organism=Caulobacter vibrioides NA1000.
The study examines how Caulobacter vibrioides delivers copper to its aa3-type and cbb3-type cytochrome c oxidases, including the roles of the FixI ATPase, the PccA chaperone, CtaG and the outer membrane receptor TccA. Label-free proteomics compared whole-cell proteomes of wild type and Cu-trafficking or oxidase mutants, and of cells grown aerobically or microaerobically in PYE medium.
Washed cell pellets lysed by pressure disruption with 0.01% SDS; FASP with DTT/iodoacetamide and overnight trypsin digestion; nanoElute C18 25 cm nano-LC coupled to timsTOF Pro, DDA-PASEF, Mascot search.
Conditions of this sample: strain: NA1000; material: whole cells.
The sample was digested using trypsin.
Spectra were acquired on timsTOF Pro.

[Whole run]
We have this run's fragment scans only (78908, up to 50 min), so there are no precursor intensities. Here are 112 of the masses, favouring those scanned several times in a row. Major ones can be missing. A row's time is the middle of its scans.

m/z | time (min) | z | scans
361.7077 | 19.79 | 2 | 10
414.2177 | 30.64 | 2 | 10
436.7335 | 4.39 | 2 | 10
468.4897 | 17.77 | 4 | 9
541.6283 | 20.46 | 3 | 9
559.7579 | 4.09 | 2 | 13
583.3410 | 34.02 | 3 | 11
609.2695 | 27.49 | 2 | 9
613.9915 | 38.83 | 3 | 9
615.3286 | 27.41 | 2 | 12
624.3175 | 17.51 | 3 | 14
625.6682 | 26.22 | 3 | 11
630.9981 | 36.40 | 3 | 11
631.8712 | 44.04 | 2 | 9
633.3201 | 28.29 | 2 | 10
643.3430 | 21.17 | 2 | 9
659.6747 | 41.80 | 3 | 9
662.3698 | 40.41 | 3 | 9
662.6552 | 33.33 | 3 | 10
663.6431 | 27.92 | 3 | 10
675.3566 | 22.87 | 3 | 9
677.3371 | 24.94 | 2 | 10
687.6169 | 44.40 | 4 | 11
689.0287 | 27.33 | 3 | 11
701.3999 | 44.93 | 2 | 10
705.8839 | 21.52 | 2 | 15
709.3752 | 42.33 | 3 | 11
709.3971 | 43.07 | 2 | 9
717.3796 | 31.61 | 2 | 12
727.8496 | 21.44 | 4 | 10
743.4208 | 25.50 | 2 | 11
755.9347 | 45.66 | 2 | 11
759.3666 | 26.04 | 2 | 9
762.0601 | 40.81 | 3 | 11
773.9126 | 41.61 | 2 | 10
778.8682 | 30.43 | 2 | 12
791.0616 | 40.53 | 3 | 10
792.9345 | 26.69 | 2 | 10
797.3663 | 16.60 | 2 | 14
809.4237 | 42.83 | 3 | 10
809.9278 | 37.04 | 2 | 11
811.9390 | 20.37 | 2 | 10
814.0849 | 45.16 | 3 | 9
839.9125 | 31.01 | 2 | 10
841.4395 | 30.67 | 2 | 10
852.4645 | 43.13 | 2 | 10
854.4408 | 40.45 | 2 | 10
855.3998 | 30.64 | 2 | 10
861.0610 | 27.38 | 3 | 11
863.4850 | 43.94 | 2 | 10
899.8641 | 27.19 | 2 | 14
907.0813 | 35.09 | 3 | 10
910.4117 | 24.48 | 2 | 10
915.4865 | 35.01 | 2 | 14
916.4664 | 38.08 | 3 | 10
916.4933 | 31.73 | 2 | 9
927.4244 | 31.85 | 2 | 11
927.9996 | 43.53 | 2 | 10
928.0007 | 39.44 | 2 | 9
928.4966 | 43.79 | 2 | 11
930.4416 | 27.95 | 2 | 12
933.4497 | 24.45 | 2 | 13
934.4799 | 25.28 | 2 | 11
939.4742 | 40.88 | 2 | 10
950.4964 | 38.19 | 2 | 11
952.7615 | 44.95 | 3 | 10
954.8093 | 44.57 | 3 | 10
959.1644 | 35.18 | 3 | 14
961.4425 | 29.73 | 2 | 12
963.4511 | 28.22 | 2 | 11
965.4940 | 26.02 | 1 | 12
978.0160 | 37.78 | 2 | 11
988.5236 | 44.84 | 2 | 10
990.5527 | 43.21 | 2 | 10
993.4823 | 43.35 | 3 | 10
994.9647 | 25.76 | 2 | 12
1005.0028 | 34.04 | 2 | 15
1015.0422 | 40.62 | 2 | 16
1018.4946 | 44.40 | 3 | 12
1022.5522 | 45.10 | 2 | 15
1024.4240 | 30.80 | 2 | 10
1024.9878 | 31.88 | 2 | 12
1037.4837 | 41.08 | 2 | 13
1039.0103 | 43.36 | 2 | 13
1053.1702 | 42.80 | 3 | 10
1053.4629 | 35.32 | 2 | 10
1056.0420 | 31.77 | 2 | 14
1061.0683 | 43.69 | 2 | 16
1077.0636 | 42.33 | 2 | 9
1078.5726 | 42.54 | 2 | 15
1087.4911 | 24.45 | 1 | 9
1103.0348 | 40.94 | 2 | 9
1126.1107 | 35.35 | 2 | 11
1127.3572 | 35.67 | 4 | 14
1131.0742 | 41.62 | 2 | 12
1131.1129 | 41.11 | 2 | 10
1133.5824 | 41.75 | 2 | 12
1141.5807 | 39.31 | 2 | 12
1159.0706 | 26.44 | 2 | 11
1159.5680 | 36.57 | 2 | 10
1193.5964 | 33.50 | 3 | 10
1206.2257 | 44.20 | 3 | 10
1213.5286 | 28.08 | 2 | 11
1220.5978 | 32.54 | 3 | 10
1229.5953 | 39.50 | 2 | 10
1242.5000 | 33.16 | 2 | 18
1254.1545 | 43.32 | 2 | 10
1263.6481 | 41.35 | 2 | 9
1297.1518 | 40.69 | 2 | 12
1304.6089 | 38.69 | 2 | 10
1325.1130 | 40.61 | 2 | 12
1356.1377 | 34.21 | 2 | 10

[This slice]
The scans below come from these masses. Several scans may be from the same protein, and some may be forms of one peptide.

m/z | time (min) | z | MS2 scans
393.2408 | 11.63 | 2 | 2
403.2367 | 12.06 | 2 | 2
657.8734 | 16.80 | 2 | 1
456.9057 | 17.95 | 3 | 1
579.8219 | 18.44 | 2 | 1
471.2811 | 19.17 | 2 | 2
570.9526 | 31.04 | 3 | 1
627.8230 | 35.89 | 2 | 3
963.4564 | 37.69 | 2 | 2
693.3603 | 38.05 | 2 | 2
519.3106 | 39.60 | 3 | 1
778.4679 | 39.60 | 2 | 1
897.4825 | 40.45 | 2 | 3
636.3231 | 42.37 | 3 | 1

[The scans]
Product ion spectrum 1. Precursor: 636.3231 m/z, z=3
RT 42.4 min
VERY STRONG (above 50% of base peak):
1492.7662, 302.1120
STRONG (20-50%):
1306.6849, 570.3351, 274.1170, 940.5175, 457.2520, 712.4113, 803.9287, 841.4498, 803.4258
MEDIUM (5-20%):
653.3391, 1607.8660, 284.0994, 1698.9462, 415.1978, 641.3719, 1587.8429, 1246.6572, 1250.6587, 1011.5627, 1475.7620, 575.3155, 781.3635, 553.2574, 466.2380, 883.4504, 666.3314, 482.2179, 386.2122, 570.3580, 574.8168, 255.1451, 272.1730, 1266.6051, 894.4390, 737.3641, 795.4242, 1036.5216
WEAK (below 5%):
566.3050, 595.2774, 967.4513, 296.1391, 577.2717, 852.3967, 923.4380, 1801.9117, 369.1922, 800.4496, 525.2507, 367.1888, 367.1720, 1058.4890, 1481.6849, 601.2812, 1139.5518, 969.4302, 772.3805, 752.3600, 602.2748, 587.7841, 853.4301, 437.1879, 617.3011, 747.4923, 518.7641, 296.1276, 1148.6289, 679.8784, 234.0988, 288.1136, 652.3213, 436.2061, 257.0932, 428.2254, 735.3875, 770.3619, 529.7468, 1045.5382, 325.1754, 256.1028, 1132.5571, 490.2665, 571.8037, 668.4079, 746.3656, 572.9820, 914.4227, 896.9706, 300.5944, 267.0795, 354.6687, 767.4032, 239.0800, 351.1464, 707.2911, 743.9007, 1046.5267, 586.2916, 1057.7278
Suggested sequence: DWIWGTHAVEAALANPR, 99%
From: 23S rRNA Gm2251 methyltransferase (CCNA_01297, A0A0H3C674)
Fragment annotation: y14 (1492.7662), b2 (302.1120), y13 (1306.6849), y5 (570.3351), a2 (274.1170), y9 (940.5175), y4 (457.2520), y7 (712.4113), y15²⁺ iso1 (803.9287), y8 (841.4498), y15²⁺ (803.4258), b2-H2O (284.0994), b3 (415.1978), y6 (641.3719), y15-H2O (1587.8429), y10 (1011.5627), y14-NH3 (1475.7620), int(WGTH) (482.2179), y3 (386.2122), y11²⁺ (574.8168), y2-NH3 (255.1451), y2 (272.1730), b11 (1266.6051), y11-NH3²⁺ (566.3050), b8 (967.4513), y3-NH3 (369.1922), int(GTHA) (367.1720), b4 (601.2812), b14-H2O²⁺ (752.3600), y11 (1148.6289)

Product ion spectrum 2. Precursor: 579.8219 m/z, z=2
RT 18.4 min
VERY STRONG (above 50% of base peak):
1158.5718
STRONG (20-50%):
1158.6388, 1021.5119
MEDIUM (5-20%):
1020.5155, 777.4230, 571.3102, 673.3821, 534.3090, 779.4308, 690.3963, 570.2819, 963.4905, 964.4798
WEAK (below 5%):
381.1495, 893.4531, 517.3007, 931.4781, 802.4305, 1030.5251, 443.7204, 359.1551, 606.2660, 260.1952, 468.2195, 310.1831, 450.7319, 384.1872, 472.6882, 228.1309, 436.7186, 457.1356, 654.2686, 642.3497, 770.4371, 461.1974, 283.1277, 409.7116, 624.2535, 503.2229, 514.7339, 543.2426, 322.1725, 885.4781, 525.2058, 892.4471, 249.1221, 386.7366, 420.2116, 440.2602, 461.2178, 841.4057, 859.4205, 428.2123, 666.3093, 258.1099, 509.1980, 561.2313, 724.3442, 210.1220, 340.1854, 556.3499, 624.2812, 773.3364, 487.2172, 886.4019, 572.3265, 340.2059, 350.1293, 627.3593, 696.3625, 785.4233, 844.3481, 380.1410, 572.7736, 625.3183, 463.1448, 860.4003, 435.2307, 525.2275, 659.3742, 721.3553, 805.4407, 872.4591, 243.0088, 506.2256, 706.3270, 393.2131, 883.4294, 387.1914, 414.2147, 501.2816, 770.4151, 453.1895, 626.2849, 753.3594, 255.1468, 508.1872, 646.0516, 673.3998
Suggested sequence: KVEEGVQELK, 90%
From: Zinc metalloprotease (CCNA_01955, A0A0H3C7U4)
Fragment annotation: precursor (1158.6388), precursor-NH3²⁺ (571.3102), y6 (673.3821), y4 (517.3007), y8 (931.4781), y7 (802.4305), y9 (1030.5251), y2 (260.1952), b6 (642.3497), b3-NH3 (340.1854), b6-NH3 (625.3183), y7-NH3²⁺ (393.2131), b7 (770.4151)
Likely co-fragmented peptide: HGADSGVVYPR [z=2] - b4 (381.1495), b6 (525.2058), y4 (534.3090), y6 (690.3963), y7 (777.4230), b9 (886.4019), y9 (963.4905), y10 (1020.5155)

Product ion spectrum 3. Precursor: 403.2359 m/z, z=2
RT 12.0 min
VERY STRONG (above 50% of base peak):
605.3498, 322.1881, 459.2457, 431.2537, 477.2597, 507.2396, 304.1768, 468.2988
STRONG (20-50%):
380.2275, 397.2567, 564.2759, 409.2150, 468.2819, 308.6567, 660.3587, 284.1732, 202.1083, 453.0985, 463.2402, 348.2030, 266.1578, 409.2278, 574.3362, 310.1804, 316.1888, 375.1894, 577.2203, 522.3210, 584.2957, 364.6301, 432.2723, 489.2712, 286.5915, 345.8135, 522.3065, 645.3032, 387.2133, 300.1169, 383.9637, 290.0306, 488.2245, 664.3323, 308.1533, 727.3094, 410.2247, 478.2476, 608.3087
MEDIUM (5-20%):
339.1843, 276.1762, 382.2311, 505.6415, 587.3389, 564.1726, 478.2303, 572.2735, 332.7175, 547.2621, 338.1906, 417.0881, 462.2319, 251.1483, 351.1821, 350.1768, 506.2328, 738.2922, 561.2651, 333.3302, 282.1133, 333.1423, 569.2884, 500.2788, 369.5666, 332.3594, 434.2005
Suggested sequence: SLHALHK, 98%
From: NADP+-dependent gamma-glutamyl-gamma-aminobutyraldehyde dehydrogenase (CCNA_03243, A0A0H3CB65)
Fragment annotation: y5 (605.3498), y4 (468.2988), y3-NH3 (380.2275), y3 (397.2567), b4 (409.2150), y2 (284.1732), b5 (522.3065)

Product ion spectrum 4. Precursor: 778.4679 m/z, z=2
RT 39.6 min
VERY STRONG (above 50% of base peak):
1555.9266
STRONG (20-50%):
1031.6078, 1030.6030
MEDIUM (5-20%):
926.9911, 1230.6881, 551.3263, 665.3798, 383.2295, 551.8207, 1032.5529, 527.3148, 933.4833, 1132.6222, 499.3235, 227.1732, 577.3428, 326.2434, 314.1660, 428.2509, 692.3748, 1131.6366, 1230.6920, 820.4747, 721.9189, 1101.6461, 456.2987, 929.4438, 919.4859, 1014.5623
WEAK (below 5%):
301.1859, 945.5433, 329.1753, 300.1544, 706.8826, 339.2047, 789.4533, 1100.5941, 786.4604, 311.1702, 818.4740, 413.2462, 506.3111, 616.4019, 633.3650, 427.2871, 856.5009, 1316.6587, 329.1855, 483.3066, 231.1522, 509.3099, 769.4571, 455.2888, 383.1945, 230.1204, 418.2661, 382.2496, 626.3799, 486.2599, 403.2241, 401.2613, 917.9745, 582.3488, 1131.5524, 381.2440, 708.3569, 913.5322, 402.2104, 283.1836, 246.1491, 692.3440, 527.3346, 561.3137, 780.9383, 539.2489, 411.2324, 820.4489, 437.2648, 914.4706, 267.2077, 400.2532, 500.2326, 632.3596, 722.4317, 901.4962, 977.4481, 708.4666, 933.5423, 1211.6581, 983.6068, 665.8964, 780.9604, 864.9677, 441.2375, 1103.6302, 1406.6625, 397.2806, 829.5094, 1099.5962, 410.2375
Suggested sequence: LLVEAPIKDAFLAR, 99%
From: NADP+-dependent gamma-glutamyl-gamma-aminobutyraldehyde dehydrogenase (CCNA_03243, A0A0H3CB65)
Fragment annotation: precursor (1555.9266), y9 iso1 (1031.6078), y9 (1030.6030), y11 (1230.6881), y10²⁺ (551.3263), y12²⁺ (665.3798), b2 (227.1732), y5 (577.3428), b3 (326.2434), int(IKDA) (428.2509), y6 (692.3748), y7 (820.4747), y13²⁺ (721.9189), y10 (1101.6461), int(VEA) (300.1544), y4 (506.3111), precursor-H2O²⁺ (769.4571), b4 (455.2888), y8 (933.5423)

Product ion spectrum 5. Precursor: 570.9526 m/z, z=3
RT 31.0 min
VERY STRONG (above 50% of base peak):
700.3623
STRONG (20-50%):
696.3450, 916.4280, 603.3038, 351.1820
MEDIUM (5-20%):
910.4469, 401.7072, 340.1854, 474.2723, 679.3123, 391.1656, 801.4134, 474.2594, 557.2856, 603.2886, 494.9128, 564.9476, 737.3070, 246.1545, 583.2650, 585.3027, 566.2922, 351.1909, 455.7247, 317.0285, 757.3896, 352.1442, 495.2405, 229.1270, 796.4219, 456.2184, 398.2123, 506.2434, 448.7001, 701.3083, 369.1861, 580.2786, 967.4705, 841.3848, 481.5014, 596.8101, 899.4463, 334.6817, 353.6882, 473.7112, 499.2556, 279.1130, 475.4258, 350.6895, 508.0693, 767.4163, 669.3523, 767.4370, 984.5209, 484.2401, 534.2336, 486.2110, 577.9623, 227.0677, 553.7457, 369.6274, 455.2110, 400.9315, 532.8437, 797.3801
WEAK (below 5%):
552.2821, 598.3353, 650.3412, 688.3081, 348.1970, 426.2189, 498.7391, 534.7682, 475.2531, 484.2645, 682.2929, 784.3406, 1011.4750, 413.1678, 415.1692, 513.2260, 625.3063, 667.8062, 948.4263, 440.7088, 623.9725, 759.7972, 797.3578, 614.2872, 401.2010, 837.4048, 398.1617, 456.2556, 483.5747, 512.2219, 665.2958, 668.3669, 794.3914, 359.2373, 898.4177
Suggested sequence: LPHYNAVDTPEDLAR, 99%
From: Zinc metalloprotease (CCNA_01955, A0A0H3C7U4)
Fragment annotation: y6 (700.3623), b6 (696.3450), y8 (916.4280), y5 (603.3038), b8 (910.4469), y4 (474.2723), b6-NH3 (679.3123), y7 (801.4134), precursor-H2O³⁺ (564.9476), y2 (246.1545), y5-H2O (585.3027), b8²⁺ (455.7247), y2-NH3 (229.1270), b7²⁺ (398.2123), b9²⁺ (506.2434), y9-H2O²⁺ (499.2556), y6²⁺ (350.6895), int(HYNA) (486.2110), int(PEDL) (455.2110), b3 (348.1970), y10-H2O²⁺ (534.7682), b9 (1011.4750), int(HYN) (415.1692), b5 (625.3063), b12-H2O²⁺ (667.8062), y7²⁺ (401.2010), y4-H2O (456.2556), int(PHYN) (512.2219), y3 (359.2373), y8-H2O (898.4177)

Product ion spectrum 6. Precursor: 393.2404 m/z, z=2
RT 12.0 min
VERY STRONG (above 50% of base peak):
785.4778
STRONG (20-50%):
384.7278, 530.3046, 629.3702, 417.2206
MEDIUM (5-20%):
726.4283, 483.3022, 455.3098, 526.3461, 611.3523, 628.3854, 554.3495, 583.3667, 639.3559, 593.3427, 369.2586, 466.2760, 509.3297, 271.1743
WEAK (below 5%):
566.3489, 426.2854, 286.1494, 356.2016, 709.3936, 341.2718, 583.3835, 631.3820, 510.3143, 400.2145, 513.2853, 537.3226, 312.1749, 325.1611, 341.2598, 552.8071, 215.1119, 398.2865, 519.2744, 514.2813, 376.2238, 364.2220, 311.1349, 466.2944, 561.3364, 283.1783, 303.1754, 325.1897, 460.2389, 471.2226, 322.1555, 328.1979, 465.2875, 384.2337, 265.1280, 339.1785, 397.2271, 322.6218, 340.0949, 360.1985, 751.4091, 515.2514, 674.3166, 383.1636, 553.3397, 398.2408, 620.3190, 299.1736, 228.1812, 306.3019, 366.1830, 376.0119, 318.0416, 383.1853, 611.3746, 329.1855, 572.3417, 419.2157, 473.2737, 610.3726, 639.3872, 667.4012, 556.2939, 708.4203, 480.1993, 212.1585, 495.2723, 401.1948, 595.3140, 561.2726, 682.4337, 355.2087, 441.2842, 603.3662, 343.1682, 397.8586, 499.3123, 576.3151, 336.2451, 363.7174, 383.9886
Suggested sequence: RVLGGQR, 99%
From: NADP+-dependent gamma-glutamyl-gamma-aminobutyraldehyde dehydrogenase (CCNA_03243, A0A0H3CB65)
Fragment annotation: precursor-NH3²⁺ (384.7278), y5 (530.3046), y6 (629.3702), y4 (417.2206), b5 (483.3022), a5 (455.3098), b6 (611.3523), a6 (583.3667), b6-H2O (593.3427), b3 (369.2586), b5-NH3 (466.2760), b4 (426.2854), y2-NH3 (286.1494), a3 (341.2718), y5-NH3 (513.2853), a4 (398.2865), y2 (303.1754), b5-H2O (465.2875), precursor-H2O²⁺ (384.2337), y3 (360.1985), a2 (228.1812), y3-NH3 (343.1682)

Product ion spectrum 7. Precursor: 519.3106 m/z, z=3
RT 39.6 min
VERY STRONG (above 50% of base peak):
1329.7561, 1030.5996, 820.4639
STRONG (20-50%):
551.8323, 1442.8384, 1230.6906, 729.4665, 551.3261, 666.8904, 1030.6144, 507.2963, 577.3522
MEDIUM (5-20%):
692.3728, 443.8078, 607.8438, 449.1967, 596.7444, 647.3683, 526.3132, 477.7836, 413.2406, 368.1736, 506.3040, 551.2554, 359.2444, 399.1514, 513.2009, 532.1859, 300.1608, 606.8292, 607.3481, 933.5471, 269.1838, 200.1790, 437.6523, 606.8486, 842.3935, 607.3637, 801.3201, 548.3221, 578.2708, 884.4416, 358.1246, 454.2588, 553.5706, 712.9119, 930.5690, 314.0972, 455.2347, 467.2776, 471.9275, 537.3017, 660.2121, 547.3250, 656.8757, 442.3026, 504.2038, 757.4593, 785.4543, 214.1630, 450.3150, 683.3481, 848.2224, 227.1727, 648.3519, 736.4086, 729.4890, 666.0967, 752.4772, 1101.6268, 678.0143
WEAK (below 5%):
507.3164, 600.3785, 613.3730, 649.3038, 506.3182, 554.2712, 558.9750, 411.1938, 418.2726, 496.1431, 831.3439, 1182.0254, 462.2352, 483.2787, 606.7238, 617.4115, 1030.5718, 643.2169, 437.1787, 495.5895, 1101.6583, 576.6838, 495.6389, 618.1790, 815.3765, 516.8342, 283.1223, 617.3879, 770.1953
The same neutral mass as scan 4, at another charge and at about the same time. Recurring here: that scan's y5, y6, y7, y8, y9, y10, y10²⁺ and y11.
Suggested sequence: LLVEAPIKDAFLAR, 99%
From: NADP+-dependent gamma-glutamyl-gamma-aminobutyraldehyde dehydrogenase (CCNA_03243, A0A0H3CB65)
Fragment annotation: y12 (1329.7561), y9 (1030.5996), y7 (820.4639), y13 (1442.8384), y11 (1230.6906), y10²⁺ (551.3261), y9-NH3²⁺ (507.2963), y5 (577.3522), y6 (692.3728), b12-NH3²⁺ (647.3683), b5 (526.3132), int(LVEA) (413.2406), y4 (506.3040), y3 (359.2444), y11-H2O²⁺ iso1 (607.3481), y8 (933.5471), y11-H2O²⁺ (606.8486), y13-H2O²⁺ (712.9119), y8²⁺ (467.2776), y12-NH3²⁺ (656.8757), b2 (227.1727), y10 (1101.6268), int(KDAF) (462.2352)

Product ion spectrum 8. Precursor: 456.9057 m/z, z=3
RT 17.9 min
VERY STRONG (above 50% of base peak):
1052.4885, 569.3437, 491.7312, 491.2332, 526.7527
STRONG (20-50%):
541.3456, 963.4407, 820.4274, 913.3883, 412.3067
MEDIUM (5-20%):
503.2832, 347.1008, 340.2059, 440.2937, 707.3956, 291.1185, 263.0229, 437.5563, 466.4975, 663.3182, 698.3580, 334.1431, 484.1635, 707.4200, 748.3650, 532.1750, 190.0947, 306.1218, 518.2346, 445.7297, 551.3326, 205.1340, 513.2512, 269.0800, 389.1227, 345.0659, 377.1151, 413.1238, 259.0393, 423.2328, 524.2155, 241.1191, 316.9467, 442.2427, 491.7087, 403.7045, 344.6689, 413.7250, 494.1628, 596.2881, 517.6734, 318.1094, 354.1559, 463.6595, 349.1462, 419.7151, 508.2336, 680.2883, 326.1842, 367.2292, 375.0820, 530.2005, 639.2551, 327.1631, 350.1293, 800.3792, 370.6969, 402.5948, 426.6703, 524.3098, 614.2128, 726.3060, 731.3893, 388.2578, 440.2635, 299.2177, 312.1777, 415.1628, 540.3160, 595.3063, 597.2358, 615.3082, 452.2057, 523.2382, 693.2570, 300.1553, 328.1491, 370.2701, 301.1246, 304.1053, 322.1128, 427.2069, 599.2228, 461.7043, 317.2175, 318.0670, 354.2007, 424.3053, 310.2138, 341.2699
Suggested sequence: RLVAEHC[Carbamidomethyl]DALGK, 99%
From: 23S rRNA Gm2251 methyltransferase (CCNA_01297, A0A0H3C674)
Fragment annotation: b9 (1052.4885), b5 (569.3437), y9-H2O²⁺ (491.7312), b8²⁺ (491.2332), b9²⁺ (526.7527), a5 (541.3456), b8-H2O (963.4407), a4 (412.3067), y5 (503.2832), int(C[Carbamidomethyl]DA) (347.1008), b4 (440.2937), y6 (663.3182), int(HC[Carbamidomethyl]DA) (484.1635), b9-NH3²⁺ (518.2346), b5-H2O (551.3326), int(HC[Carbamidomethyl]D) (413.1238), y7 (800.3792), y4 (388.2578), int(VAE) (300.1553), y3 (317.2175), a3 (341.2699)

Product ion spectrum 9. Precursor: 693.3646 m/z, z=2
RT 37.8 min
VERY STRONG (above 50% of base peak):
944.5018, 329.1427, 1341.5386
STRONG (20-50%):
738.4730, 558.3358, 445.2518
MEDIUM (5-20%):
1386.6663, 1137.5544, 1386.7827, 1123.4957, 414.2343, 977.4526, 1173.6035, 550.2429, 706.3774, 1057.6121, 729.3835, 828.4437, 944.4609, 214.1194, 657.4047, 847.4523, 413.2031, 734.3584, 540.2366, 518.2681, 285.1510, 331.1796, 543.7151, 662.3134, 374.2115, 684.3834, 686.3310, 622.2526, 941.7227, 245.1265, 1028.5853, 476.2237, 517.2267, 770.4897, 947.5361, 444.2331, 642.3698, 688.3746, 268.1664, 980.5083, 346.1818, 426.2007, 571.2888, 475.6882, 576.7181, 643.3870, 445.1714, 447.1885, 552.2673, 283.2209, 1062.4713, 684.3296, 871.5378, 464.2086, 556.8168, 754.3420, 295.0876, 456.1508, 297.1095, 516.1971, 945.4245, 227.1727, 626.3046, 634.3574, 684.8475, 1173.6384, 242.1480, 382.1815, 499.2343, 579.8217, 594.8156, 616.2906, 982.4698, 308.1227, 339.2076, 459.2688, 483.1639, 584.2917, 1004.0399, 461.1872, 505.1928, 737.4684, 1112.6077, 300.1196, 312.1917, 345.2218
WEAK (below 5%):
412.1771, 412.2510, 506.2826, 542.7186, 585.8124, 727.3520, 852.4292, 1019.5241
Suggested sequence: NVDIPLAINTC[Carbamidomethyl]R, 99%
From: NADP+-dependent gamma-glutamyl-gamma-aminobutyraldehyde dehydrogenase (CCNA_03243, A0A0H3CB65)
Fragment annotation: y8 (944.5018), b3 (329.1427), y4 (550.2429), b7-NH3 (706.3774), b2 (214.1194), y7 (847.4523), y6 (734.3584), b6-H2O (634.3574), precursor-NH3²⁺ (684.8475)
Likely co-fragmented peptide: SLGTGNTLALLNGR [z=2] - y3 (346.1818), y4 (459.2688), y6 (643.3870), y10 (1028.5853)

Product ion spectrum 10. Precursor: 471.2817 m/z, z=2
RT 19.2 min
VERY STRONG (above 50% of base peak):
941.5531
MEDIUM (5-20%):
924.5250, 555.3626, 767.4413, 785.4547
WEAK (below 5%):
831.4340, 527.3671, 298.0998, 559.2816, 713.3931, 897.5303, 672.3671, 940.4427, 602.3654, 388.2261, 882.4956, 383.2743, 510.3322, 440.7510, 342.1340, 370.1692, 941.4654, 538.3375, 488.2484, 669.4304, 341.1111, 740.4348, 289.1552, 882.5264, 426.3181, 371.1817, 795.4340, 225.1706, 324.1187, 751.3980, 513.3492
Suggested sequence: RLLATPDR, 99%
From: 23S rRNA Gm2251 methyltransferase (CCNA_01297, A0A0H3C674)
Fragment annotation: precursor (941.5531), b5 (555.3626), b7 (767.4413), y7 (785.4547), a5 (527.3671), y5 (559.2816), y6 (672.3671), b3 (383.2743), y3-NH3 (370.1692), b5-NH3 (538.3375), y4 (488.2484)

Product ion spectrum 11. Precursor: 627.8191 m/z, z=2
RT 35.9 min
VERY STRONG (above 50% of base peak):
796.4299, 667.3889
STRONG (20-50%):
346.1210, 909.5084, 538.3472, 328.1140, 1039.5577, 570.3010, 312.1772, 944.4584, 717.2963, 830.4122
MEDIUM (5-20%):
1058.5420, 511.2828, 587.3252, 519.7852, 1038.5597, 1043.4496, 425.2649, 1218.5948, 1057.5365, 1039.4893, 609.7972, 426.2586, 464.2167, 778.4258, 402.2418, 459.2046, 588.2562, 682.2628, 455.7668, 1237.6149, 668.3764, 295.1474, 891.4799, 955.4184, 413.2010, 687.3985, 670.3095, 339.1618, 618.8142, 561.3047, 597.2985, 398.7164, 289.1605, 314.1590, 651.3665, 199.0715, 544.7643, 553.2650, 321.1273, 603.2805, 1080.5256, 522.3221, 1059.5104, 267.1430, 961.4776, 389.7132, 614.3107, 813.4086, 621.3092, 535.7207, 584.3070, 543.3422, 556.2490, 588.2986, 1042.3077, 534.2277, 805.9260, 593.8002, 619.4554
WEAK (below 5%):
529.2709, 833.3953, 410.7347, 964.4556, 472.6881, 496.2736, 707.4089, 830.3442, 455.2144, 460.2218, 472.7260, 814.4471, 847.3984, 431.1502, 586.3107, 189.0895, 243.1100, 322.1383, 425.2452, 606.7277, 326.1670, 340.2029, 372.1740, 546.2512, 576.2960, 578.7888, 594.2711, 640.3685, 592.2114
Suggested sequence: DTEIEEILHR, 99%
From: Zinc metalloprotease (CCNA_01955, A0A0H3C7U4)
Fragment annotation: y6 (796.4299), y5 (667.3889), b3 (346.1210), y7 (909.5084), y4 (538.3472), b3-H2O (328.1140), y9²⁺ (570.3010), y2 (312.1772), b6 (717.2963), y8²⁺ (519.7852), y8 (1038.5597), y3 (425.2649), y6-H2O (778.4258), b4 (459.2046), b5 (588.2562), y2-NH3 (295.1474), precursor-H2O²⁺ (618.8142), y9-H2O²⁺ (561.3047), y6²⁺ (398.7164), b2-H2O (199.0715), b9 (1080.5256), y6-H2O²⁺ (389.7132), a2 (189.0895), int(EIE) (372.1740)

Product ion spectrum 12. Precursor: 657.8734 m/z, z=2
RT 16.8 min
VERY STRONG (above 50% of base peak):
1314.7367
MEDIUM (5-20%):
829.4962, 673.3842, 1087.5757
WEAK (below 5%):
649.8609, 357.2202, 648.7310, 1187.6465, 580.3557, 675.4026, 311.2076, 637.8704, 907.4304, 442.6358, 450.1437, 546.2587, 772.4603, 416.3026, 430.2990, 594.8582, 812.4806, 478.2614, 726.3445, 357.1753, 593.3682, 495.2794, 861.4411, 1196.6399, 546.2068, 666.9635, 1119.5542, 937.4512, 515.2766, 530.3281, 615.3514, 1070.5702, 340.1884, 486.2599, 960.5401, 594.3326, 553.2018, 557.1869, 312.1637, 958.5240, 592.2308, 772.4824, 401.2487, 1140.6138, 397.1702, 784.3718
Against scan 2, this peptide measures about 156.10 Da heavier. Moved by the same mass: scan 2's y2 to 416.3026 (y3 here), y6 to 829.4962 (y7 here), y7 to 958.5240 (y8 here), y8 to 1087.5757 (y9 here).
Suggested sequence: KVEEGVQELKR, 99%
From: Zinc metalloprotease (CCNA_01955, A0A0H3C7U4)
Fragment annotation: precursor (1314.7367), y7 (829.4962), y9 (1087.5757), b3 (357.2202), y6 (772.4603), y3 (416.3026), b3-NH3 (340.1884), b4 (486.2599), y8 (958.5240), b10 (1140.6138)

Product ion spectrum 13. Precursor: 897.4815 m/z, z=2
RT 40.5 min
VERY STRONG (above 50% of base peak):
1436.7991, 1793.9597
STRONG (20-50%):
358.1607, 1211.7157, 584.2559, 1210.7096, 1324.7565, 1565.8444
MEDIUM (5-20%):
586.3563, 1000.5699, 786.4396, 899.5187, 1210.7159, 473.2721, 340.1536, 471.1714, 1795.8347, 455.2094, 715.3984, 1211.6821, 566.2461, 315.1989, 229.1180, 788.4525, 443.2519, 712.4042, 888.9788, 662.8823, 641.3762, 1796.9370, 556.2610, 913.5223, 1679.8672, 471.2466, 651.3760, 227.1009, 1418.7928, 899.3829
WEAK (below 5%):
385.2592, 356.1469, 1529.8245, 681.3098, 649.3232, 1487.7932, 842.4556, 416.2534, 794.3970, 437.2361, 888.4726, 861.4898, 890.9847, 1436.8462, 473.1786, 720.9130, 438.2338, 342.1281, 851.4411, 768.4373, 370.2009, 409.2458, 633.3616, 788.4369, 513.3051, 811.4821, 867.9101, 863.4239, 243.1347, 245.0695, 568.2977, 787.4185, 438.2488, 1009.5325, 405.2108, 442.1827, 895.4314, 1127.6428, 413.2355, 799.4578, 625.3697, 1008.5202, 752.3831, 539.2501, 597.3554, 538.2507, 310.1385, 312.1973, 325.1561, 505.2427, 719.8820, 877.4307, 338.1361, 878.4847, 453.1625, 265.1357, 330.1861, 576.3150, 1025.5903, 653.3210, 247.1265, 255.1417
Suggested sequence: IDEPEPLTIAELGTPAK, 99%
From: 23S rRNA Gm2251 methyltransferase (CCNA_01297, A0A0H3C674)
Fragment annotation: y14 (1436.7991), precursor (1793.9597), b3 (358.1607), y12 iso1 (1211.7157), b5 (584.2559), y12 (1210.7096), y15 (1565.8444), y6 (586.3563), y10 (1000.5699), y8 (786.4396), y9 (899.5187), y5 (473.2721), b3-H2O (340.1536), int(DEPE) (471.1714), b4 (455.2094), y7 (715.3984), b5-H2O (566.2461), y3 (315.1989), b2 (229.1180), precursor-H2O²⁺ iso1 (888.9788), a5 (556.2610), int(PEPLTI) (651.3760), int(EP) (227.1009), y14-H2O (1418.7928), int(EPE) (356.1469), b6 (681.3098), y4 (416.2534), b7 (794.3970), int(PEPL) (437.2361), precursor-H2O²⁺ (888.4726), int(DEP) (342.1281), int(EL) (243.1347), b9 iso1 (1009.5325), b8 (895.4314), b9 (1008.5202), b8-H2O (877.4307), int(EPE-H2O) (338.1361)

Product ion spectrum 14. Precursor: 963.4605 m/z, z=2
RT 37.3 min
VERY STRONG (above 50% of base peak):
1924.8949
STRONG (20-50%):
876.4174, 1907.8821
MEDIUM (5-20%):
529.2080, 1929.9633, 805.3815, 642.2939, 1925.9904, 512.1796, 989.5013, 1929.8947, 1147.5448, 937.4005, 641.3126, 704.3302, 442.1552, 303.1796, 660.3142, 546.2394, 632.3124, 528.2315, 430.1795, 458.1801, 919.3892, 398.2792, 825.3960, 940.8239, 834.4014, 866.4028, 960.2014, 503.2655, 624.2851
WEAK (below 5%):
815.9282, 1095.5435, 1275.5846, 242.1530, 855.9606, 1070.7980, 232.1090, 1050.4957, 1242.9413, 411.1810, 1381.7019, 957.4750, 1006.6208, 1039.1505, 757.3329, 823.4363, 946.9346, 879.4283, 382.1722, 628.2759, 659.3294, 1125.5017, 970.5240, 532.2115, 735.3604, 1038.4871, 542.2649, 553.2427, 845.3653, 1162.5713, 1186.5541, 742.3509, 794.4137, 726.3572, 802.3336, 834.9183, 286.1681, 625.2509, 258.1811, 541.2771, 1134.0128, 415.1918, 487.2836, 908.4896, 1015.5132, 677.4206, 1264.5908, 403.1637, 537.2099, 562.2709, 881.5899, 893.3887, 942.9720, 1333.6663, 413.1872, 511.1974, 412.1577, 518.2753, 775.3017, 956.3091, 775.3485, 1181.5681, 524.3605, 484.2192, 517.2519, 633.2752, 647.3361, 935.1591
Suggested sequence: QMNTALDYIATADSQGAR, 99%
From: NADP+-dependent gamma-glutamyl-gamma-aminobutyraldehyde dehydrogenase (CCNA_03243, A0A0H3CB65)
Fragment annotation: y9 (876.4174), b5-NH3 (529.2080), y8 (805.3815), b6-NH3 (642.2939), y10 (989.5013), b8 (937.4005), b6-H2O (641.3126), y7 (704.3302), y3 (303.1796), b5 (546.2394), b5-H2O (528.2315), b8-H2O (919.3892), y16-NH3²⁺ (825.3960), b12-H2O (1275.5846), a2 (232.1090), b9 (1050.4957), b7-NH3 (757.3329), b6 (659.3294), y14²⁺ (726.3572), y5 (518.2753)

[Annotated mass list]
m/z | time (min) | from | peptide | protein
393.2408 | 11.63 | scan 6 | RVLGGQR | NADP+-dependent gamma-glutamyl-gamma-aminobutyraldehyde dehydrogenase (A0A0H3CB65)
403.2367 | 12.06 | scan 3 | SLHALHK | NADP+-dependent gamma-glutamyl-gamma-aminobutyraldehyde dehydrogenase (A0A0H3CB65)
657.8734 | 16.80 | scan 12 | KVEEGVQELKR | Zinc metalloprotease (A0A0H3C7U4)
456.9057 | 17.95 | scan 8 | RLVAEHC[Carbamidomethyl]DALGK | 23S rRNA Gm2251 methyltransferase (A0A0H3C674)
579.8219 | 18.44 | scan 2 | KVEEGVQELK | Zinc metalloprotease (A0A0H3C7U4)
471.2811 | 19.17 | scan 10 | RLLATPDR | 23S rRNA Gm2251 methyltransferase (A0A0H3C674)
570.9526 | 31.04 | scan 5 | LPHYNAVDTPEDLAR | Zinc metalloprotease (A0A0H3C7U4)
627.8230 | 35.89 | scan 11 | DTEIEEILHR | Zinc metalloprotease (A0A0H3C7U4)
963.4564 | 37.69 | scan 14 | QMNTALDYIATADSQGAR | NADP+-dependent gamma-glutamyl-gamma-aminobutyraldehyde dehydrogenase (A0A0H3CB65)
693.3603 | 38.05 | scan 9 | NVDIPLAINTC[Carbamidomethyl]R | NADP+-dependent gamma-glutamyl-gamma-aminobutyraldehyde dehydrogenase (A0A0H3CB65)
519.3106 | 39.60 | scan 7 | LLVEAPIKDAFLAR | NADP+-dependent gamma-glutamyl-gamma-aminobutyraldehyde dehydrogenase (A0A0H3CB65)
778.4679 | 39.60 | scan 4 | LLVEAPIKDAFLAR | NADP+-dependent gamma-glutamyl-gamma-aminobutyraldehyde dehydrogenase (A0A0H3CB65)
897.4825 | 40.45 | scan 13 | IDEPEPLTIAELGTPAK | 23S rRNA Gm2251 methyltransferase (A0A0H3C674)
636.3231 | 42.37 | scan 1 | DWIWGTHAVEAALANPR | 23S rRNA Gm2251 methyltransferase (A0A0H3C674)

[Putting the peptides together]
- Scans 1, 8, 10 and 13: 4 peptides of 23S rRNA Gm2251 methyltransferase (CCNA_01297, A0A0H3C674). These scans cover residues 39-55, 61-68, 107-123 and 233-244 of its 278 residues.
- Scans 2, 5, 11 and 12: 4 peptides of Zinc metalloprotease (CCNA_01955, A0A0H3C7U4). These scans cover residues 44-53, 240-254 and 368-378 of its 473 residues.
- Scans 3, 4, 6, 7, 9 and 14: 5 peptides of NADP+-dependent gamma-glutamyl-gamma-aminobutyraldehyde dehydrogenase (CCNA_03243, A0A0H3CB65). These scans cover residues 119-130, 309-322, 350-374 and 481-487 of its 499 residues.